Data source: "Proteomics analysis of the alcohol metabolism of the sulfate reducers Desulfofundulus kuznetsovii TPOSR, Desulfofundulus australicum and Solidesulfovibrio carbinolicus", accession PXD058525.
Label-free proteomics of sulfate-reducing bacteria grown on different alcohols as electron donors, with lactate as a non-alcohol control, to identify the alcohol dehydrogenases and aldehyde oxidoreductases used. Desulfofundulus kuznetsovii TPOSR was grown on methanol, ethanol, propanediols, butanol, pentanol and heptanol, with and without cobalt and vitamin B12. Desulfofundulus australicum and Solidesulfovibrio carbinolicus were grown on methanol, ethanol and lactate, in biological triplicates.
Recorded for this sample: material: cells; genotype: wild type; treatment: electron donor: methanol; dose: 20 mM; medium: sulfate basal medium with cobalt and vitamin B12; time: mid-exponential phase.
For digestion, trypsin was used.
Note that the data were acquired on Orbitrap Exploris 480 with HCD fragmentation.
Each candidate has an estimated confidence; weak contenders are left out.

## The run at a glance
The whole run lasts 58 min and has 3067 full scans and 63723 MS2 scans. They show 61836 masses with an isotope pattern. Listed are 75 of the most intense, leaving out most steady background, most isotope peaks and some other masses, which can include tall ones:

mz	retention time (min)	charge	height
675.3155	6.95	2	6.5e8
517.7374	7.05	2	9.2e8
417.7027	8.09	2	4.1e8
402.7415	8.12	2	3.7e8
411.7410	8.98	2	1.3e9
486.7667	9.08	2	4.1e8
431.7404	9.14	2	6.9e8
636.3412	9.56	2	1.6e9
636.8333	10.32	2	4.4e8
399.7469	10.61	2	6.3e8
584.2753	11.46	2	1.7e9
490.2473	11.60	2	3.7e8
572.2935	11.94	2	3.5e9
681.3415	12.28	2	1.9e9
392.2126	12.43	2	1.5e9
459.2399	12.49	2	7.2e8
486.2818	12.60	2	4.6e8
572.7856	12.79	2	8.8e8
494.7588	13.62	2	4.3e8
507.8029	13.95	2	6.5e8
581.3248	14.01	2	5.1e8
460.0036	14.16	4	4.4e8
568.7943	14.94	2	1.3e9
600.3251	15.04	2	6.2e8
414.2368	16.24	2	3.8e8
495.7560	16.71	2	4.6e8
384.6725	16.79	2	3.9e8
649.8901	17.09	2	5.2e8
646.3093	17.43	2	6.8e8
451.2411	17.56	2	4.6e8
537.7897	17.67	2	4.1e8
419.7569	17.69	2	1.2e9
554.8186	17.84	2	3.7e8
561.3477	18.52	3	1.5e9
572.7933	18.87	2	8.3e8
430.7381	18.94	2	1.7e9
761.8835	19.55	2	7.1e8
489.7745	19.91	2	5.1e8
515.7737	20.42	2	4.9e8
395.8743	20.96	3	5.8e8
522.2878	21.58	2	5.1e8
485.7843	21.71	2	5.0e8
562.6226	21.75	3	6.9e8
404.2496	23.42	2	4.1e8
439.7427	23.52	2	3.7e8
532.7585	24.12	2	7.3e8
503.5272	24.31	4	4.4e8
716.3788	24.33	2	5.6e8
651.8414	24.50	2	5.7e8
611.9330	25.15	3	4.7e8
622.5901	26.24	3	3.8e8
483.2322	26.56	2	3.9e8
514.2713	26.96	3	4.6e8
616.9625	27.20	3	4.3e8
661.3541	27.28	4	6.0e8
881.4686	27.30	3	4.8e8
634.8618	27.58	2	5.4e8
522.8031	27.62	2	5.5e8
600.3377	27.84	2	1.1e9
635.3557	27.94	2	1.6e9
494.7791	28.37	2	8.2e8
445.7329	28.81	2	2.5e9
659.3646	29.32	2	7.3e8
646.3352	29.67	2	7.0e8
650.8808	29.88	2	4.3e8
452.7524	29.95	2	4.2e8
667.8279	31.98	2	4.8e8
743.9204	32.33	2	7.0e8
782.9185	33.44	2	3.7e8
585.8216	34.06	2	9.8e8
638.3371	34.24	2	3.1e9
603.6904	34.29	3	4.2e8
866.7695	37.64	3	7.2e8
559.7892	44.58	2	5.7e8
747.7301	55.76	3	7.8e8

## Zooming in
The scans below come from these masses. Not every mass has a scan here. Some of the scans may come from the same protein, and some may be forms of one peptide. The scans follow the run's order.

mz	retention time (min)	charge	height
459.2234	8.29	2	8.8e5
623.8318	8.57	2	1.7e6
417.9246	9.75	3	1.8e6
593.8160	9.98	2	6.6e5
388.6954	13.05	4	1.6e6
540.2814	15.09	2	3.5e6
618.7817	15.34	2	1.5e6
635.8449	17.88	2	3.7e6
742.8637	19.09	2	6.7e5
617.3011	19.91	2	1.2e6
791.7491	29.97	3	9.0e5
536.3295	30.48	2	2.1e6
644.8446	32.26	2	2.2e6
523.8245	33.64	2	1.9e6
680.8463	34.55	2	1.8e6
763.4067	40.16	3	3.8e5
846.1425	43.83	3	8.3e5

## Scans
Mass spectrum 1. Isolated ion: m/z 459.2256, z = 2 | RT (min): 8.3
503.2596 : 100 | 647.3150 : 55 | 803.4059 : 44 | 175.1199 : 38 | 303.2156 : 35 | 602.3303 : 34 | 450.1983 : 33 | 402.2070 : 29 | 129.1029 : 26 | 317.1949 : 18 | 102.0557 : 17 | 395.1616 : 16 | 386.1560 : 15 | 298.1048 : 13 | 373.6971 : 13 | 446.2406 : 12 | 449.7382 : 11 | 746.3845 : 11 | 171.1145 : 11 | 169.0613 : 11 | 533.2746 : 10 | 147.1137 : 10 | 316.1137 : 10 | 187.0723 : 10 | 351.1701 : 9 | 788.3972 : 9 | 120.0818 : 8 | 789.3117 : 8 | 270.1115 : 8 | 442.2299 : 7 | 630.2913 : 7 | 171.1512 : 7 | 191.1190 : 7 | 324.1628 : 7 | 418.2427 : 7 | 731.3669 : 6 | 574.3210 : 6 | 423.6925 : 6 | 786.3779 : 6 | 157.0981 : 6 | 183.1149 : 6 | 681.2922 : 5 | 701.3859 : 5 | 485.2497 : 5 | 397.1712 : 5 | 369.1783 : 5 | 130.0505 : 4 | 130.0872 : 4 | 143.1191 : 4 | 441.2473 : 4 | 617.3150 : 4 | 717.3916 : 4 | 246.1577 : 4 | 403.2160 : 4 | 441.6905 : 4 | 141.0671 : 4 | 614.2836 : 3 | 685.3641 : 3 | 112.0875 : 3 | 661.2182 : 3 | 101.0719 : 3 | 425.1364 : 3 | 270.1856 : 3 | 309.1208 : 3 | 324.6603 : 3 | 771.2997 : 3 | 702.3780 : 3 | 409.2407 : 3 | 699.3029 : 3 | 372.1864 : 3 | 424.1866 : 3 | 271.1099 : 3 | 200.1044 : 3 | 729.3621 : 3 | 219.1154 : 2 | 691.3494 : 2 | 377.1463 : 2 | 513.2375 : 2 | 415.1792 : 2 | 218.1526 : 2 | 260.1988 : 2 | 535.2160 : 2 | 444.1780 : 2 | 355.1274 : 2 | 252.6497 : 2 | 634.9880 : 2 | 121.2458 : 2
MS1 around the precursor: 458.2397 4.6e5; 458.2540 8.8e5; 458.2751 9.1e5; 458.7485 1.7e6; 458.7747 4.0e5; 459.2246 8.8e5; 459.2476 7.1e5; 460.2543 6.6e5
Explained peaks: y5 503.26, y1 175.12, y6 602.33, y3 317.19, a1 102.06, b3-H2O 298.10, y4 446.24, b2-H2O 169.06, b3 316.11, b2 187.07, y8 788.40, y7 731.37, y5-H2O 485.25, b4-H2O 397.17, y2 246.16, Imm-R-NH3 112.09, b4 415.18
Top candidate: EGEVGEAAR
Chance of being right: 90%
Other candidates: none

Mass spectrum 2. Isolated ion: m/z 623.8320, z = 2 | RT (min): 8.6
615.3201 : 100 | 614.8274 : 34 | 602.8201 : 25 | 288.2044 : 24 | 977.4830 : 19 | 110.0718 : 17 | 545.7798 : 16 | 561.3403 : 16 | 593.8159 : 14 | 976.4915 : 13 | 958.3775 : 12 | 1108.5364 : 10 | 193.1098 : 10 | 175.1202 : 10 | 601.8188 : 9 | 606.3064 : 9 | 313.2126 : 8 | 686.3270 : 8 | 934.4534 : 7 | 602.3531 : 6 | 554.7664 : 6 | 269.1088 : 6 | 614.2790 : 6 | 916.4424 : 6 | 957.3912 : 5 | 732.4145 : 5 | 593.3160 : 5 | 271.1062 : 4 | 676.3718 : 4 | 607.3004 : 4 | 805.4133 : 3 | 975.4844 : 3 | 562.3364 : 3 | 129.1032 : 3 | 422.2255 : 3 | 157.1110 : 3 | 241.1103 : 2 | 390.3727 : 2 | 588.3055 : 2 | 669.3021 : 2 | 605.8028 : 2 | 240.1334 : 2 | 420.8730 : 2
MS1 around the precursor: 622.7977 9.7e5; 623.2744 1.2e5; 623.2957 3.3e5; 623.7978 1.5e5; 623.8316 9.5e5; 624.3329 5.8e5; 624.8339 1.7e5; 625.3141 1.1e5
Explained peaks: parent-NH3²⁺ 615.32, parent-H2O²⁺ 614.83, y9²⁺ 545.78, y5 561.34, y1 175.12, b2 313.21, b5 686.33, y8 934.45, y8-H2O 916.44, y6 676.37, y7 805.41, y1-H2O 157.11, b5-NH3 669.30
Top candidate: RREEDLTTAR
Chance of being right: 99%
Other candidates: none

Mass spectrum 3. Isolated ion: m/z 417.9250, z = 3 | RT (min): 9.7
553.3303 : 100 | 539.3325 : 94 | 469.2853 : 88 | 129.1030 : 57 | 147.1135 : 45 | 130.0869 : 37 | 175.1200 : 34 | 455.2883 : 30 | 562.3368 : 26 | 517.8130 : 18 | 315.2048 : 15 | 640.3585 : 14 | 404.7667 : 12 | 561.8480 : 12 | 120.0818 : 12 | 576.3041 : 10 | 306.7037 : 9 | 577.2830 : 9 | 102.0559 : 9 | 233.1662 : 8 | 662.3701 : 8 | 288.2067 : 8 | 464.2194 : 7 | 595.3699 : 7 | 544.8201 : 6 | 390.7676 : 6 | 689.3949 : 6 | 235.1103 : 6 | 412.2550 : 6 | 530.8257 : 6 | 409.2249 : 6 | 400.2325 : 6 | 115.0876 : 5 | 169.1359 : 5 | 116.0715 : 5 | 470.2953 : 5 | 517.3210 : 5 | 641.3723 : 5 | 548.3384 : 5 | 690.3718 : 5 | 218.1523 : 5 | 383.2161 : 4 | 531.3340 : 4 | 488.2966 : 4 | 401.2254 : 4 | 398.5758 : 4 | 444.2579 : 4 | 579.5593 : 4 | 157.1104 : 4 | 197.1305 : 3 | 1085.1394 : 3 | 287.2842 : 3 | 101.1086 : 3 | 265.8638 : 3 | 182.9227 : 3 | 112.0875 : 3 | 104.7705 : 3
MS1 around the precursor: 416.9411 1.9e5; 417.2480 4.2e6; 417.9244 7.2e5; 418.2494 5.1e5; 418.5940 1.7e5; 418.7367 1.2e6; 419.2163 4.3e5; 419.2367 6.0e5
Explained peaks: b10²⁺ 553.33, y10-H2O²⁺ 539.33, b8²⁺ 469.29, y1-H2O 129.10, y1 147.11, y1-NH3 130.09, b9²⁺ 517.81, y3 315.20, b7²⁺ 404.77, b2-NH3²⁺ 120.08, b5²⁺ 306.70, Imm-E 102.06, b5-NH3 595.37, b10-NH3²⁺ 544.82, parent-NH3³⁺ 412.26, int(PV-CO) 169.14, y10²⁺ 548.34, y2 218.15, int(PV) 197.13, Imm-K 101.11, Imm-R-NH3 112.09
Top candidate: RVLSRPVEPAK
Chance of being right: 99%
Other candidates: none

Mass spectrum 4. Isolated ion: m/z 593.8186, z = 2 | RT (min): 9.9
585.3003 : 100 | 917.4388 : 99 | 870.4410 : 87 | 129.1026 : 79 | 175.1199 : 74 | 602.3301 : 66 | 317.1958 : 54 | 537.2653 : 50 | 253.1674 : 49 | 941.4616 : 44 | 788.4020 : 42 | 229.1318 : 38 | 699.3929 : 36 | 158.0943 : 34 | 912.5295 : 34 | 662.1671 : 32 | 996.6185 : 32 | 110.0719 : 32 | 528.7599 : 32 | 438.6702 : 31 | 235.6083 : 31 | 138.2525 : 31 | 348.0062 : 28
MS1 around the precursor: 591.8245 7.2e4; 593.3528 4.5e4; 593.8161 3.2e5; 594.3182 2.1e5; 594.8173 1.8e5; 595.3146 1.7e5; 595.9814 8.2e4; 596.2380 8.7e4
Against scan 1, this peptide measures about 269.19 Da heavier. Recurring here: that scan's y1, y3, y6 and y8. Moved by the same mass: that scan's b3 to 585.30 (b5 here).
Explained peaks: b5 585.30, y9 917.44, b8 870.44, y1 175.12, y6 602.33, y3 317.20, y10²⁺ 537.27, b2-NH3 253.17, b9 941.46, y8 788.40, y2-NH3 229.13, y1-NH3 158.09, y10-NH3²⁺ 528.76
Top candidate: IREGEVGEAAR
Chance of being right: 99%
Other candidates: none

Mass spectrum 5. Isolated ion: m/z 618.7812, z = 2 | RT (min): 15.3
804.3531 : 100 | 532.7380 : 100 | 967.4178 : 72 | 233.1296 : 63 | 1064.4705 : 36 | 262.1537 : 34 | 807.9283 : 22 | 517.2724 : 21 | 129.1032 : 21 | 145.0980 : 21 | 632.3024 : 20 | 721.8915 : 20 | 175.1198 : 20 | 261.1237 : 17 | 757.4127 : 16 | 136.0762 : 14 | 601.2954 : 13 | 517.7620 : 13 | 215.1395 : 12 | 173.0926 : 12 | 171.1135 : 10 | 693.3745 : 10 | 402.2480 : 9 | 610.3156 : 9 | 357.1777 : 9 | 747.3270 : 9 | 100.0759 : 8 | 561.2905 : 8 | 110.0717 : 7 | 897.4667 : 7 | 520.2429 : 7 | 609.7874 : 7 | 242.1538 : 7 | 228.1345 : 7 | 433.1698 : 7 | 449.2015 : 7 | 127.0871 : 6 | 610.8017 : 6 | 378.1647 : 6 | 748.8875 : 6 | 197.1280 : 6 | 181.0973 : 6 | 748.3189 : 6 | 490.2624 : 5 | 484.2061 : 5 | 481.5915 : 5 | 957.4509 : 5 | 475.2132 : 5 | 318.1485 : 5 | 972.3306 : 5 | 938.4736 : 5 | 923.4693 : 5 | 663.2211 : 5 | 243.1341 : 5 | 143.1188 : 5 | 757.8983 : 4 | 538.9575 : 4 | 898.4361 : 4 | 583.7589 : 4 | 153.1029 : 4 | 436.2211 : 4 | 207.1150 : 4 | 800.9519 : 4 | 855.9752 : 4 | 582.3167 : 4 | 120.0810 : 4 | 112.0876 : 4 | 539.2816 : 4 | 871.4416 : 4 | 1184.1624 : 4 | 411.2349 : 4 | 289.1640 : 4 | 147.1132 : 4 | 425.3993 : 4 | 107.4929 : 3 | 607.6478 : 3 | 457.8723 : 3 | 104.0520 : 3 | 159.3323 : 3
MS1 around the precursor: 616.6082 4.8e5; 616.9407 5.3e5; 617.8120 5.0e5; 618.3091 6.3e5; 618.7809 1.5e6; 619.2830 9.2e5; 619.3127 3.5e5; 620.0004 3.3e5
Explained peaks: y7 804.35, y9²⁺ 532.74, y8 967.42, int(PY-CO) 233.13, y9 1064.47, y4 517.27, a2 145.10, y5 632.30, y1 175.12, int(PY) 261.12, Imm-Y 136.08, b2 173.09, y3 402.25, y6 747.33, a3 242.15, int(IN) 228.13, y8²⁺ 484.21, int(PYG) 318.15, Imm-R-NH3 112.09, y2 289.16
Top candidate: ATPYGDDDINR
Chance of being right: 99%
Other candidates: none

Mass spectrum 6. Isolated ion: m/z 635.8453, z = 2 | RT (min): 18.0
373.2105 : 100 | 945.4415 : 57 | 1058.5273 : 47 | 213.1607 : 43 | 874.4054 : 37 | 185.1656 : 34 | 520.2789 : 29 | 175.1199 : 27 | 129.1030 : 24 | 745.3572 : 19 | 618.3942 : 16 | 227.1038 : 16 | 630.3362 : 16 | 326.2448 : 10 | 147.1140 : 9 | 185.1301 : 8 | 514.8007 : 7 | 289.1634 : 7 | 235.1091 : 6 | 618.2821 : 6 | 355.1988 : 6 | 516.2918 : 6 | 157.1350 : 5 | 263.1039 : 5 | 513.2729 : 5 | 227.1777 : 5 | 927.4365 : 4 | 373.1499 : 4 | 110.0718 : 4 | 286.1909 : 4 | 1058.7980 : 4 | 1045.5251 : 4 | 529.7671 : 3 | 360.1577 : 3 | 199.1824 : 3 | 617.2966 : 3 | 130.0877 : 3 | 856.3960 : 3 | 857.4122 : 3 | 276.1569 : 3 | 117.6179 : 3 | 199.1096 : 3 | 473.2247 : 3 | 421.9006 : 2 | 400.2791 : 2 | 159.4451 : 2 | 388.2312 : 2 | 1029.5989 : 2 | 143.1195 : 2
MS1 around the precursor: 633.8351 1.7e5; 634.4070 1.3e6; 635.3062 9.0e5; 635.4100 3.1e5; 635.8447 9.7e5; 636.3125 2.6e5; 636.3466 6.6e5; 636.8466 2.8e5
Explained peaks: y8 945.44, y9 1058.53, b2 213.16, y7 874.41, a2 185.17, y1 175.12, y6 745.36, y5 630.34, b3 326.24, int(LA) 185.13, y2 289.16, y4 516.29, int(LA-CO) 157.14, int(LL) 227.18, y8-H2O 927.44, y9²⁺ 529.77, int(LL-CO) 199.18, y7-H2O 856.40, y8²⁺ 473.22, y3 388.23
Top candidate: VLLAEDNQVNR
Chance of being right: 99%
Other candidates: none

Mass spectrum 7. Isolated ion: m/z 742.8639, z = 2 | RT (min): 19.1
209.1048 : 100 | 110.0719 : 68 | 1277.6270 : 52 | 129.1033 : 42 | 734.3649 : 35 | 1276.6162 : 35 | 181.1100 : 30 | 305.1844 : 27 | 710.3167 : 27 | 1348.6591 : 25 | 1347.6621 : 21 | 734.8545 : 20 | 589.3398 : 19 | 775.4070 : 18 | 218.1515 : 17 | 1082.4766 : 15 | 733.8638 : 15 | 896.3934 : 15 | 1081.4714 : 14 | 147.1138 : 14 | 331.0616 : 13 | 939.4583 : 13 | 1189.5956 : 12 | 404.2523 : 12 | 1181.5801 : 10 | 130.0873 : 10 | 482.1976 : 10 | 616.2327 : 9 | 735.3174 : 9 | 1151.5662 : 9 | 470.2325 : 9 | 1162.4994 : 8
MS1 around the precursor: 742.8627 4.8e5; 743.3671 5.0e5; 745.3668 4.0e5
Explained peaks: b2 209.10, Imm-H 110.07, y12 iso1 1277.63, y1-H2O 129.10, y12 1276.62, a2 181.11, y3 305.18, b7 710.32, y13 iso1 1348.66, y13 1347.66, y6 589.34, y7 775.41, y2 218.15, b10 iso1 1082.48, parent-H2O²⁺ 733.86, b8 896.39, b10 1081.47, y1 147.11, y11 1189.60, y4 404.25, y1-NH3 130.09, b5 482.20
Top candidate: HASGEEVWGQVSAK
Chance of being right: 99%
Other candidates: none

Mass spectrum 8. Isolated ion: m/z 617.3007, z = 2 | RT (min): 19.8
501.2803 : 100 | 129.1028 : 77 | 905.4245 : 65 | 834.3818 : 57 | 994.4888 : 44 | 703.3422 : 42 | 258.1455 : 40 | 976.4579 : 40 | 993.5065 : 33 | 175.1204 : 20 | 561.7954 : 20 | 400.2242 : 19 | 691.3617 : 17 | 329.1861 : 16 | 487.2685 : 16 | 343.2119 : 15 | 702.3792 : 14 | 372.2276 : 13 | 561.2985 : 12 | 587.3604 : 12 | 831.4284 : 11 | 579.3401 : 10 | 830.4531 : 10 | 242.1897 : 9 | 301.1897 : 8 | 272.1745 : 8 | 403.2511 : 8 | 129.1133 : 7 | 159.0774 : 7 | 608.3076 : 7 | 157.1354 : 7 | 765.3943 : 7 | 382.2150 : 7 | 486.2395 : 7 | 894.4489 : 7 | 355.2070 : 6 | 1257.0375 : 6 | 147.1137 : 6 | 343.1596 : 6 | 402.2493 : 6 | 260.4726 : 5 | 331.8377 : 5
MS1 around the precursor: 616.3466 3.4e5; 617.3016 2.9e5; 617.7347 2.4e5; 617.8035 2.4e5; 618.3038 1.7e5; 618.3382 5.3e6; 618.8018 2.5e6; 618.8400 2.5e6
Explained peaks: y5 501.28, y9 905.42, y8 834.38, y7 703.34, b3 258.15, y10 976.46, y1 175.12, b5 400.22, b4 329.19, a5 372.23, a4 301.19, Imm-R 129.11, int(TG) 159.08, parent-H2O²⁺ 608.31, b5-H2O 382.22
Top candidate: SGLAAMSDPATGR
Chance of being right: 99%
Other candidates: none

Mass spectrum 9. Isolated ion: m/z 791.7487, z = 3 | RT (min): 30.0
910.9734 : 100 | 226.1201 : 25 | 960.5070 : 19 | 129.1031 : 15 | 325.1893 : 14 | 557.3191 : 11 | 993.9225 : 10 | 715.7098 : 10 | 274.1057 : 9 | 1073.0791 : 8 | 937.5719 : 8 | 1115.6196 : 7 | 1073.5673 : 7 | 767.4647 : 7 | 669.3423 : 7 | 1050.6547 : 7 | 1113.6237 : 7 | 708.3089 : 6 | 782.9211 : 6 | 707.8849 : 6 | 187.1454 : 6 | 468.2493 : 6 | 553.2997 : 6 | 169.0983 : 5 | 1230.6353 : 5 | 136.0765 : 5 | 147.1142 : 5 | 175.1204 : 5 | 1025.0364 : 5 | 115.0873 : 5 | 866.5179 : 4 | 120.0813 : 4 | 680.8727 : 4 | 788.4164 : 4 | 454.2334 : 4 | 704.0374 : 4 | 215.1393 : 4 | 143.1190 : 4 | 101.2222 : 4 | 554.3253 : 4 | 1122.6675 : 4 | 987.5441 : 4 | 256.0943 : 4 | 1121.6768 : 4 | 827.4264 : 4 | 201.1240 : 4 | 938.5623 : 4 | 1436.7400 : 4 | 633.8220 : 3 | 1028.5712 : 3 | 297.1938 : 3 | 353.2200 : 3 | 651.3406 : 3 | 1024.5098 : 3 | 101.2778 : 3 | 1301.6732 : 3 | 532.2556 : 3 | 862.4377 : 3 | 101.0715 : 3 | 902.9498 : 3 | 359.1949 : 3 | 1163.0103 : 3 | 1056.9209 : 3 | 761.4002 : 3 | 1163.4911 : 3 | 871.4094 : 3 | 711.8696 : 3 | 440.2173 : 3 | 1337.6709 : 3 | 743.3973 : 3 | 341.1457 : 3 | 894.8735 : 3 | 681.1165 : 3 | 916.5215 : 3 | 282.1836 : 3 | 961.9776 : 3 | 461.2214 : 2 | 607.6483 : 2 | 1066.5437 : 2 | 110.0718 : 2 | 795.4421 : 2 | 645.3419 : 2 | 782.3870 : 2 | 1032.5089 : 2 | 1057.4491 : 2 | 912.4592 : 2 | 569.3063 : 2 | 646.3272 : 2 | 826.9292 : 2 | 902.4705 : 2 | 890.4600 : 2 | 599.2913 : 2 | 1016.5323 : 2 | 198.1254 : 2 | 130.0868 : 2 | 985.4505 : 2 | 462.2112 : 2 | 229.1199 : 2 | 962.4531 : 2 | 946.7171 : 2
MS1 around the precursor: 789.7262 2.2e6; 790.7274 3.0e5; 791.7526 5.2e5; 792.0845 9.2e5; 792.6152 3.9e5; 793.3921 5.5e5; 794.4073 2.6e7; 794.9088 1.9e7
Explained peaks: y16²⁺ 910.97, y17²⁺ 960.51, int(PQV) 325.19, y9²⁺ 557.32, y19³⁺ 715.71, y19²⁺ 1073.08, y9 1113.62, b5 553.30, y1 175.12, b4 454.23, y14²⁺ iso1 827.43, a2 201.12, y15²⁺ 862.44, Imm-Q 101.07, y13²⁺ 761.40, y12²⁺ 711.87, int(DPQV) 440.22, int(DPQ) 341.15, Imm-H 110.07, y14²⁺ 826.93, y16-NH3²⁺ 902.47, b2 229.12
Top candidate: IDPQVPAMVHGDPDRIMQVVR
Chance of being right: 99%
Other candidates: none

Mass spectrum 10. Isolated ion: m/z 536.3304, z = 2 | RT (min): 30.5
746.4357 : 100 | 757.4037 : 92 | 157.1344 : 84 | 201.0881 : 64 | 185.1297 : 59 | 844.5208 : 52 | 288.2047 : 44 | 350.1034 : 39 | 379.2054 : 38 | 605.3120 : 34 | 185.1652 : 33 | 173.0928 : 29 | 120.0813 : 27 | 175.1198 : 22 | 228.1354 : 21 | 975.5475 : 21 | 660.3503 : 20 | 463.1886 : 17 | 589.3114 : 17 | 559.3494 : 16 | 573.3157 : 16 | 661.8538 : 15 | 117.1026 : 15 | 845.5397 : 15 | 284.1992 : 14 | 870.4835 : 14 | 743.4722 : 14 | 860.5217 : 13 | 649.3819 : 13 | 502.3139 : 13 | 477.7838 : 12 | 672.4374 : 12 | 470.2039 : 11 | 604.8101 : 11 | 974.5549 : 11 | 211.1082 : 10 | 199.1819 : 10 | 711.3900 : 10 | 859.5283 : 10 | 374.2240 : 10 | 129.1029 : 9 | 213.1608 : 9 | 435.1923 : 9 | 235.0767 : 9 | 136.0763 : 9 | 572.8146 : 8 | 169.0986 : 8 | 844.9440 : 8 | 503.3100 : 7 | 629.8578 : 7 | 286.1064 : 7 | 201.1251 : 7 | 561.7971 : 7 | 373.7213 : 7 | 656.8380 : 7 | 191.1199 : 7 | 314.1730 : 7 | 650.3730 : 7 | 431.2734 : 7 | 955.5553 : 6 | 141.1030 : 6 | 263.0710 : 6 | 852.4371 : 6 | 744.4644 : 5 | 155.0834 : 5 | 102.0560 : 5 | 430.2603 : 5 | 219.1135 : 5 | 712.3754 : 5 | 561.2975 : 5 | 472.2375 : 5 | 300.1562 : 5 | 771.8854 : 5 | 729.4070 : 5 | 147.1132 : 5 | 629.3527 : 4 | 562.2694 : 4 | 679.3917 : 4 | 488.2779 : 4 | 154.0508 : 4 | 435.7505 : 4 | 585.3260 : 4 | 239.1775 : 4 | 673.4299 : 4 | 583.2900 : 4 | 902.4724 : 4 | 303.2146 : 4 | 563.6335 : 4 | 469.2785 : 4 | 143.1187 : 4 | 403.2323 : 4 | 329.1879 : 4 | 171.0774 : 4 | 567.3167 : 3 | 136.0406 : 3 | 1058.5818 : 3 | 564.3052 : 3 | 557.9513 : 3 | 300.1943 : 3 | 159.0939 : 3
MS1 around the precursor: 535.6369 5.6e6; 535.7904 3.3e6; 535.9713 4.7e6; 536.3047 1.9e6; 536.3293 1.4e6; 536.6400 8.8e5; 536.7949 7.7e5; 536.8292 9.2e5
Explained peaks: y8 844.52, b2 228.14, y5 559.35, y7 743.47, y9-H2O²⁺ 477.78, y6 672.44, b2-NH3 211.11, y1-H2O 129.10, y9-NH3 955.56, Imm-E 102.06, y1 147.11, b3 329.19
Top candidate: VQTAIGELLK
Chance of being right: 90%
Other candidates: none

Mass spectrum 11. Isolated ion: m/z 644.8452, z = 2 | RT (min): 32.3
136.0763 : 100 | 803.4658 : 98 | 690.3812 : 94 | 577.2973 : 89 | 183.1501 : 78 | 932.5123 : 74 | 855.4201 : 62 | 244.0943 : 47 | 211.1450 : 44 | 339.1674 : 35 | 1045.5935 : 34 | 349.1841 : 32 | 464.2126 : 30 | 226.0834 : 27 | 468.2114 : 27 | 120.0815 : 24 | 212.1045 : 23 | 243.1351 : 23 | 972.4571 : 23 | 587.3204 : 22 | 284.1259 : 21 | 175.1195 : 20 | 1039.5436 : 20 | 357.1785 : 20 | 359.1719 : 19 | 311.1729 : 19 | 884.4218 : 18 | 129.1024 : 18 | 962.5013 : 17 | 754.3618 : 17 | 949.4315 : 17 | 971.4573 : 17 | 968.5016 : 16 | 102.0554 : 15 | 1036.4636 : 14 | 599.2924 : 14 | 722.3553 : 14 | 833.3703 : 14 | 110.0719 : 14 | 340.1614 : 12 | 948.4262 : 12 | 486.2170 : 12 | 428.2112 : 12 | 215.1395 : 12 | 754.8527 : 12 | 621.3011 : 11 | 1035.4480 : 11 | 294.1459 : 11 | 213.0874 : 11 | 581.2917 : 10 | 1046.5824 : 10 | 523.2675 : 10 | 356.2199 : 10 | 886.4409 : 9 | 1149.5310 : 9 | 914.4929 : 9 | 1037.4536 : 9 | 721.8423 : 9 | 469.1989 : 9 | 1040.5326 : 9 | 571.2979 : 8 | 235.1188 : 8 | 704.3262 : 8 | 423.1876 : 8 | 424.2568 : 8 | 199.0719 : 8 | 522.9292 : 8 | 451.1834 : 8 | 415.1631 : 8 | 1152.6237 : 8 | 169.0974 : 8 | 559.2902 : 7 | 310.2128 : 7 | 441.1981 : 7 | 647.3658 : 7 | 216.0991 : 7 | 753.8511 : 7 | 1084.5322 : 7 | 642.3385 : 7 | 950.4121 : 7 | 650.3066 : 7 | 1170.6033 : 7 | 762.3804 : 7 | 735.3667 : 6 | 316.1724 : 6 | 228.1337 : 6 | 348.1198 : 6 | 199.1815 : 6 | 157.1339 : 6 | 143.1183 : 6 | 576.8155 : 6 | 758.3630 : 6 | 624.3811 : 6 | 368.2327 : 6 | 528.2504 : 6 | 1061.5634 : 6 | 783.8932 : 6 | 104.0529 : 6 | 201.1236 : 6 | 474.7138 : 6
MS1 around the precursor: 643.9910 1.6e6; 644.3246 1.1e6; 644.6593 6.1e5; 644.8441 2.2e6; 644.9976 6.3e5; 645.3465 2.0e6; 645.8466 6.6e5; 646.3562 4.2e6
Explained peaks: y7 803.47, y6 690.38, y5 577.30, y8 932.51, b2 244.09, b3-H2O 339.17, y9 1045.59, y3 349.18, y4 464.21, b2-H2O 226.08, b4-H2O 468.21, y1 175.12, b3 357.18, a1 102.06, b4 486.22, b5-H2O 581.29, int(LEL) 356.22, y8-H2O 914.49, b4-NH3 469.20, y5-H2O 559.29, a2 216.10
Top candidate: ENLELILDSSR
Chance of being right: 99%
Other candidates: none

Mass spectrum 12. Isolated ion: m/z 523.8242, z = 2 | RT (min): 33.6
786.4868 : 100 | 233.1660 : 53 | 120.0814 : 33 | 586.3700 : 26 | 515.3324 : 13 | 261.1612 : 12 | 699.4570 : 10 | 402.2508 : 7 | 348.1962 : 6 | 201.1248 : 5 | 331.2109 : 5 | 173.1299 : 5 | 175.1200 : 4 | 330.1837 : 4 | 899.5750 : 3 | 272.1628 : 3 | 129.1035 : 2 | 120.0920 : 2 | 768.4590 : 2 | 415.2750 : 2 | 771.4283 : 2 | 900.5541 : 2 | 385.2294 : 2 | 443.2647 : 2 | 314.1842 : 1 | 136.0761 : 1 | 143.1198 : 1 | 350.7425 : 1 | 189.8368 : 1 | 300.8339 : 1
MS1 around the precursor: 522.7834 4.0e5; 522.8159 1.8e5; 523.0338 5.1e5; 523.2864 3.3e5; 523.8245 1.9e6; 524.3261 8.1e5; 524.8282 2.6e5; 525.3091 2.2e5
Explained peaks: y8 786.49, a2 233.17, Imm-F 120.08, y6 586.37, y5 515.33, b2 261.16, y7 699.46, y4 402.25, b3 348.20, int(IS) 201.12, y3 331.21, int(IS-CO) 173.13, y1 175.12, b3-H2O 330.18, y9 899.58, int(SLA) 272.16, y8-NH3²⁺ 385.23, b4-H2O 443.26, y3-NH3 314.18
Top candidate: FISLALAGVR
Chance of being right: 99%
Other candidates: none

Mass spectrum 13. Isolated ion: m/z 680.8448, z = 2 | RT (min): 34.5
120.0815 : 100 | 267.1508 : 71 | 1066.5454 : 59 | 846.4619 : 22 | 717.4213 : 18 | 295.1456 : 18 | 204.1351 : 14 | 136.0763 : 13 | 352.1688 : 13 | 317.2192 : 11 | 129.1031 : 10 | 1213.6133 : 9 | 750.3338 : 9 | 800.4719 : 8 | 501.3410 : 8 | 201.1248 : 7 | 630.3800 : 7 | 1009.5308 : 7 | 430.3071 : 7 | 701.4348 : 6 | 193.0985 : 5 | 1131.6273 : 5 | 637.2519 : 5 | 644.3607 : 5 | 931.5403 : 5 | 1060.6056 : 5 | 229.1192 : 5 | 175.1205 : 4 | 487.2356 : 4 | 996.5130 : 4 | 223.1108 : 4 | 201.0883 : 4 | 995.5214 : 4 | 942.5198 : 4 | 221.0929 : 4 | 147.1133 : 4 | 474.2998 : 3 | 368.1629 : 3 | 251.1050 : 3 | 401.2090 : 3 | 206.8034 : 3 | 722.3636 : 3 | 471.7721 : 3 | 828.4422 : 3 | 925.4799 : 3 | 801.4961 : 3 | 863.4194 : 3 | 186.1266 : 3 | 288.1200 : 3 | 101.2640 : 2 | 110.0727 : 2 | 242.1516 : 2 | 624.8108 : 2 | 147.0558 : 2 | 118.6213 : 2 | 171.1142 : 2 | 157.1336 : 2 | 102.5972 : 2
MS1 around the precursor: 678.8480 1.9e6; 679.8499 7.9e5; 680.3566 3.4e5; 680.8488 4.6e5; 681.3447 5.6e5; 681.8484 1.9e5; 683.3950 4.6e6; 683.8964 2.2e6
Explained peaks: Imm-F 120.08, a2 267.15, y10 1066.55, y8 846.46, y7 717.42, b2 295.15, y2 204.14, Imm-Y 136.08, b3 352.17, y3 317.22, y1-H2O 129.10, y11 1213.61, y5 501.34, y6 630.38, y9 1009.53, y4 430.31, int(GY-CO) 193.10, int(EA) 201.09, int(GY) 221.09, y1 147.11, int(FGY) 368.16, y8-H2O 828.44, int(SEA) 288.12, int(LG) 171.11
Top candidate: FFGYESEALLGK
Chance of being right: 99%
Other candidates: none

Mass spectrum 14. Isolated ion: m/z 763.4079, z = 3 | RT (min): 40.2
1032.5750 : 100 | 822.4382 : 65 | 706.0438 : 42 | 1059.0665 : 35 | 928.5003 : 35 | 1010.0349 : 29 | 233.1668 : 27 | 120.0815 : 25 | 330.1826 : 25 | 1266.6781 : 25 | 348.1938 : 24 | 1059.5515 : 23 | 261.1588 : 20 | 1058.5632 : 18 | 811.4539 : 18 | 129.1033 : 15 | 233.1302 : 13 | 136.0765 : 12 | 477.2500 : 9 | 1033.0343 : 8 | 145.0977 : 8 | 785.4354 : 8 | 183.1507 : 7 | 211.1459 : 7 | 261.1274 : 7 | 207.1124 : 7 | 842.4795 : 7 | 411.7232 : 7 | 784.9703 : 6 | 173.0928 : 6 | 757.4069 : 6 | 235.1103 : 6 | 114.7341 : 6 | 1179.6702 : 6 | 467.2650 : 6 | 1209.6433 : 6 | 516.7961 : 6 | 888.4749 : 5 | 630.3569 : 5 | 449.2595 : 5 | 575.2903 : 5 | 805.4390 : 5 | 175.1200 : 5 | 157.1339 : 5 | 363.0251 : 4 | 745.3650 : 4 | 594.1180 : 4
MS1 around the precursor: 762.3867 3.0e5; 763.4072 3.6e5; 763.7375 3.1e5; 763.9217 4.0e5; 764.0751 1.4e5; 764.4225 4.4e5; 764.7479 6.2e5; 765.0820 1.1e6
Relative to scan 5, this peptide measures about 1051.65 Da heavier. Shared peaks include that scan's b2 and y1. Shifted by that mass, divided by the ion's charge: that scan's y8²⁺ to 1010.03 (y18²⁺ here), y9²⁺ to 1058.56 (y19²⁺ here).
Explained peaks: y19³⁺ 706.04, y19²⁺ iso1 1059.07, y17²⁺ 928.50, y18²⁺ 1010.03, y19²⁺ 1058.56, Imm-Y 136.08, a2 145.10, y15²⁺ 842.48, y14²⁺ 784.97, b2 173.09, parent-H2O³⁺ 757.41, y6 630.36, y1 175.12
Top candidate: ATPYGDDDINRLTLLGEGVLR
Chance of being right: 90%
Other candidates: none

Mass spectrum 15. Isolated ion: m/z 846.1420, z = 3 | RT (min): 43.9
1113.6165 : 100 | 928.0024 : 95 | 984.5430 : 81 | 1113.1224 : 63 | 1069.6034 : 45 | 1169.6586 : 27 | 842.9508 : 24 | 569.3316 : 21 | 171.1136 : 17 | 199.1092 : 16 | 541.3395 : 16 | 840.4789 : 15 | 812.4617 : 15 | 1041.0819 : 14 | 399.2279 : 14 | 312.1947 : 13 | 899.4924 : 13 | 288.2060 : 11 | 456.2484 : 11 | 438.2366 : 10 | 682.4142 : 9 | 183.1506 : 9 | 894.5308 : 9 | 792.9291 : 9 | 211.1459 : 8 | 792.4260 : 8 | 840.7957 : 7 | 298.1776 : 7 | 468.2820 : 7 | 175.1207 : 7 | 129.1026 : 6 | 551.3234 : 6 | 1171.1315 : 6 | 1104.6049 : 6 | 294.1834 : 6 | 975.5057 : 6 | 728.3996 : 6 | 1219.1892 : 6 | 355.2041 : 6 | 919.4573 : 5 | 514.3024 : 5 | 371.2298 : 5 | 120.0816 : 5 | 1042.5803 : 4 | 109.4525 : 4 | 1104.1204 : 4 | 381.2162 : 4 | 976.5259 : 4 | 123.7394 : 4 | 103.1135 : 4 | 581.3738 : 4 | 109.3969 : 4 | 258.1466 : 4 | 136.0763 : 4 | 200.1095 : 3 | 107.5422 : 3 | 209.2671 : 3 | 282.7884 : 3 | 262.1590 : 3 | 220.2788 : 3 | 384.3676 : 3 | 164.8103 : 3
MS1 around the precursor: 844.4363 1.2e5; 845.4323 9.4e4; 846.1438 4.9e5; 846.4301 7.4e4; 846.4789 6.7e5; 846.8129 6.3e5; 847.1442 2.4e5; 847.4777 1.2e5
Explained peaks: y20²⁺ iso1 1113.62, y16²⁺ 928.00, y17²⁺ 984.54, y20²⁺ 1113.12, y19²⁺ 1069.60, y21²⁺ 1169.66, y14²⁺ 842.95, b6 569.33, a2 171.11, b2 199.11, a6 541.34, y22³⁺ 812.46, y18²⁺ 1041.08, b4 399.23, b3 312.19, y15²⁺ 899.49, y2 288.21, b5 456.25, b5-H2O 438.24, b7 682.41, int(PL-CO) 183.15, y13²⁺ iso1 792.93, int(PL) 211.15, y13²⁺ 792.43, int(PLS) 298.18, int(PLSGI) 468.28, y1 175.12, b6-H2O 551.32, y20-NH3²⁺ 1104.60, b3-H2O 294.18, y12²⁺ 728.40, y4 514.30, a4 371.23, y20-H2O²⁺ 1104.12, b4-H2O 381.22, int(PLSGII) 581.37, int(LSG) 258.15
Top candidate: TPLSGIIGLTQMTLTQNPRPEIR
Chance of being right: 99%
Other candidates: none

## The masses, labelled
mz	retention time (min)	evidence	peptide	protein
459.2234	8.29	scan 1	EGEVGEAAR	Sensory/regulatory protein RpfC (A0A4P6HJY6)
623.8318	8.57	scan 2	RREEDLTTAR	Sensory/regulatory protein RpfC (A0A4P6HJY6)
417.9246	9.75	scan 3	RVLSRPVEPAK	Sensory/regulatory protein RpfC (A0A4P6HJY6)
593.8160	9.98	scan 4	IREGEVGEAAR	Sensory/regulatory protein RpfC (A0A4P6HJY6)
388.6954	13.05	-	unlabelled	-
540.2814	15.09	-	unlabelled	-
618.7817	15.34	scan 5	ATPYGDDDINR	Sensory/regulatory protein RpfC (A0A4P6HJY6)
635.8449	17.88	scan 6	VLLAEDNQVNR	Sensory/regulatory protein RpfC (A0A4P6HJY6)
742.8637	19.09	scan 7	HASGEEVWGQVSAK	Sensory/regulatory protein RpfC (A0A4P6HJY6)
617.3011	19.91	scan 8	SGLAAMSDPATGR	Sensory/regulatory protein RpfC (A0A4P6HJY6)
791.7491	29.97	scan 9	IDPQVPAMVHGDPDRIMQVVR	Sensory/regulatory protein RpfC (A0A4P6HJY6)
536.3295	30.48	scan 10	VQTAIGELLK	Sensory/regulatory protein RpfC (A0A4P6HJY6)
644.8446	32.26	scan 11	ENLELILDSSR	Sensory/regulatory protein RpfC (A0A4P6HJY6)
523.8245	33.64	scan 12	FISLALAGVR	Sensory/regulatory protein RpfC (A0A4P6HJY6)
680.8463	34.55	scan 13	FFGYESEALLGK	Sensory/regulatory protein RpfC (A0A4P6HJY6)
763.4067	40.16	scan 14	ATPYGDDDINRLTLLGEGVLR	Sensory/regulatory protein RpfC (A0A4P6HJY6)
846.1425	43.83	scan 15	TPLSGIIGLTQMTLTQNPRPEIR	Sensory/regulatory protein RpfC (A0A4P6HJY6)

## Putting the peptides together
- Scans 1, 2, 3, 4, 5, 6, 7, 8, 9, 10, 11, 12, 13, 14 and 15: 15 peptides of Sensory/regulatory protein RpfC (C3Y92_08115, A0A4P6HJY6, Solidesulfovibrio carbinolicus). These scans cover residues 172-183, 200-209, 220-233, 302-314, 383-403, 409-418, 441-474, 529-549, 679-689, 742-752, 795-805 and 910-919 of its 919 residues.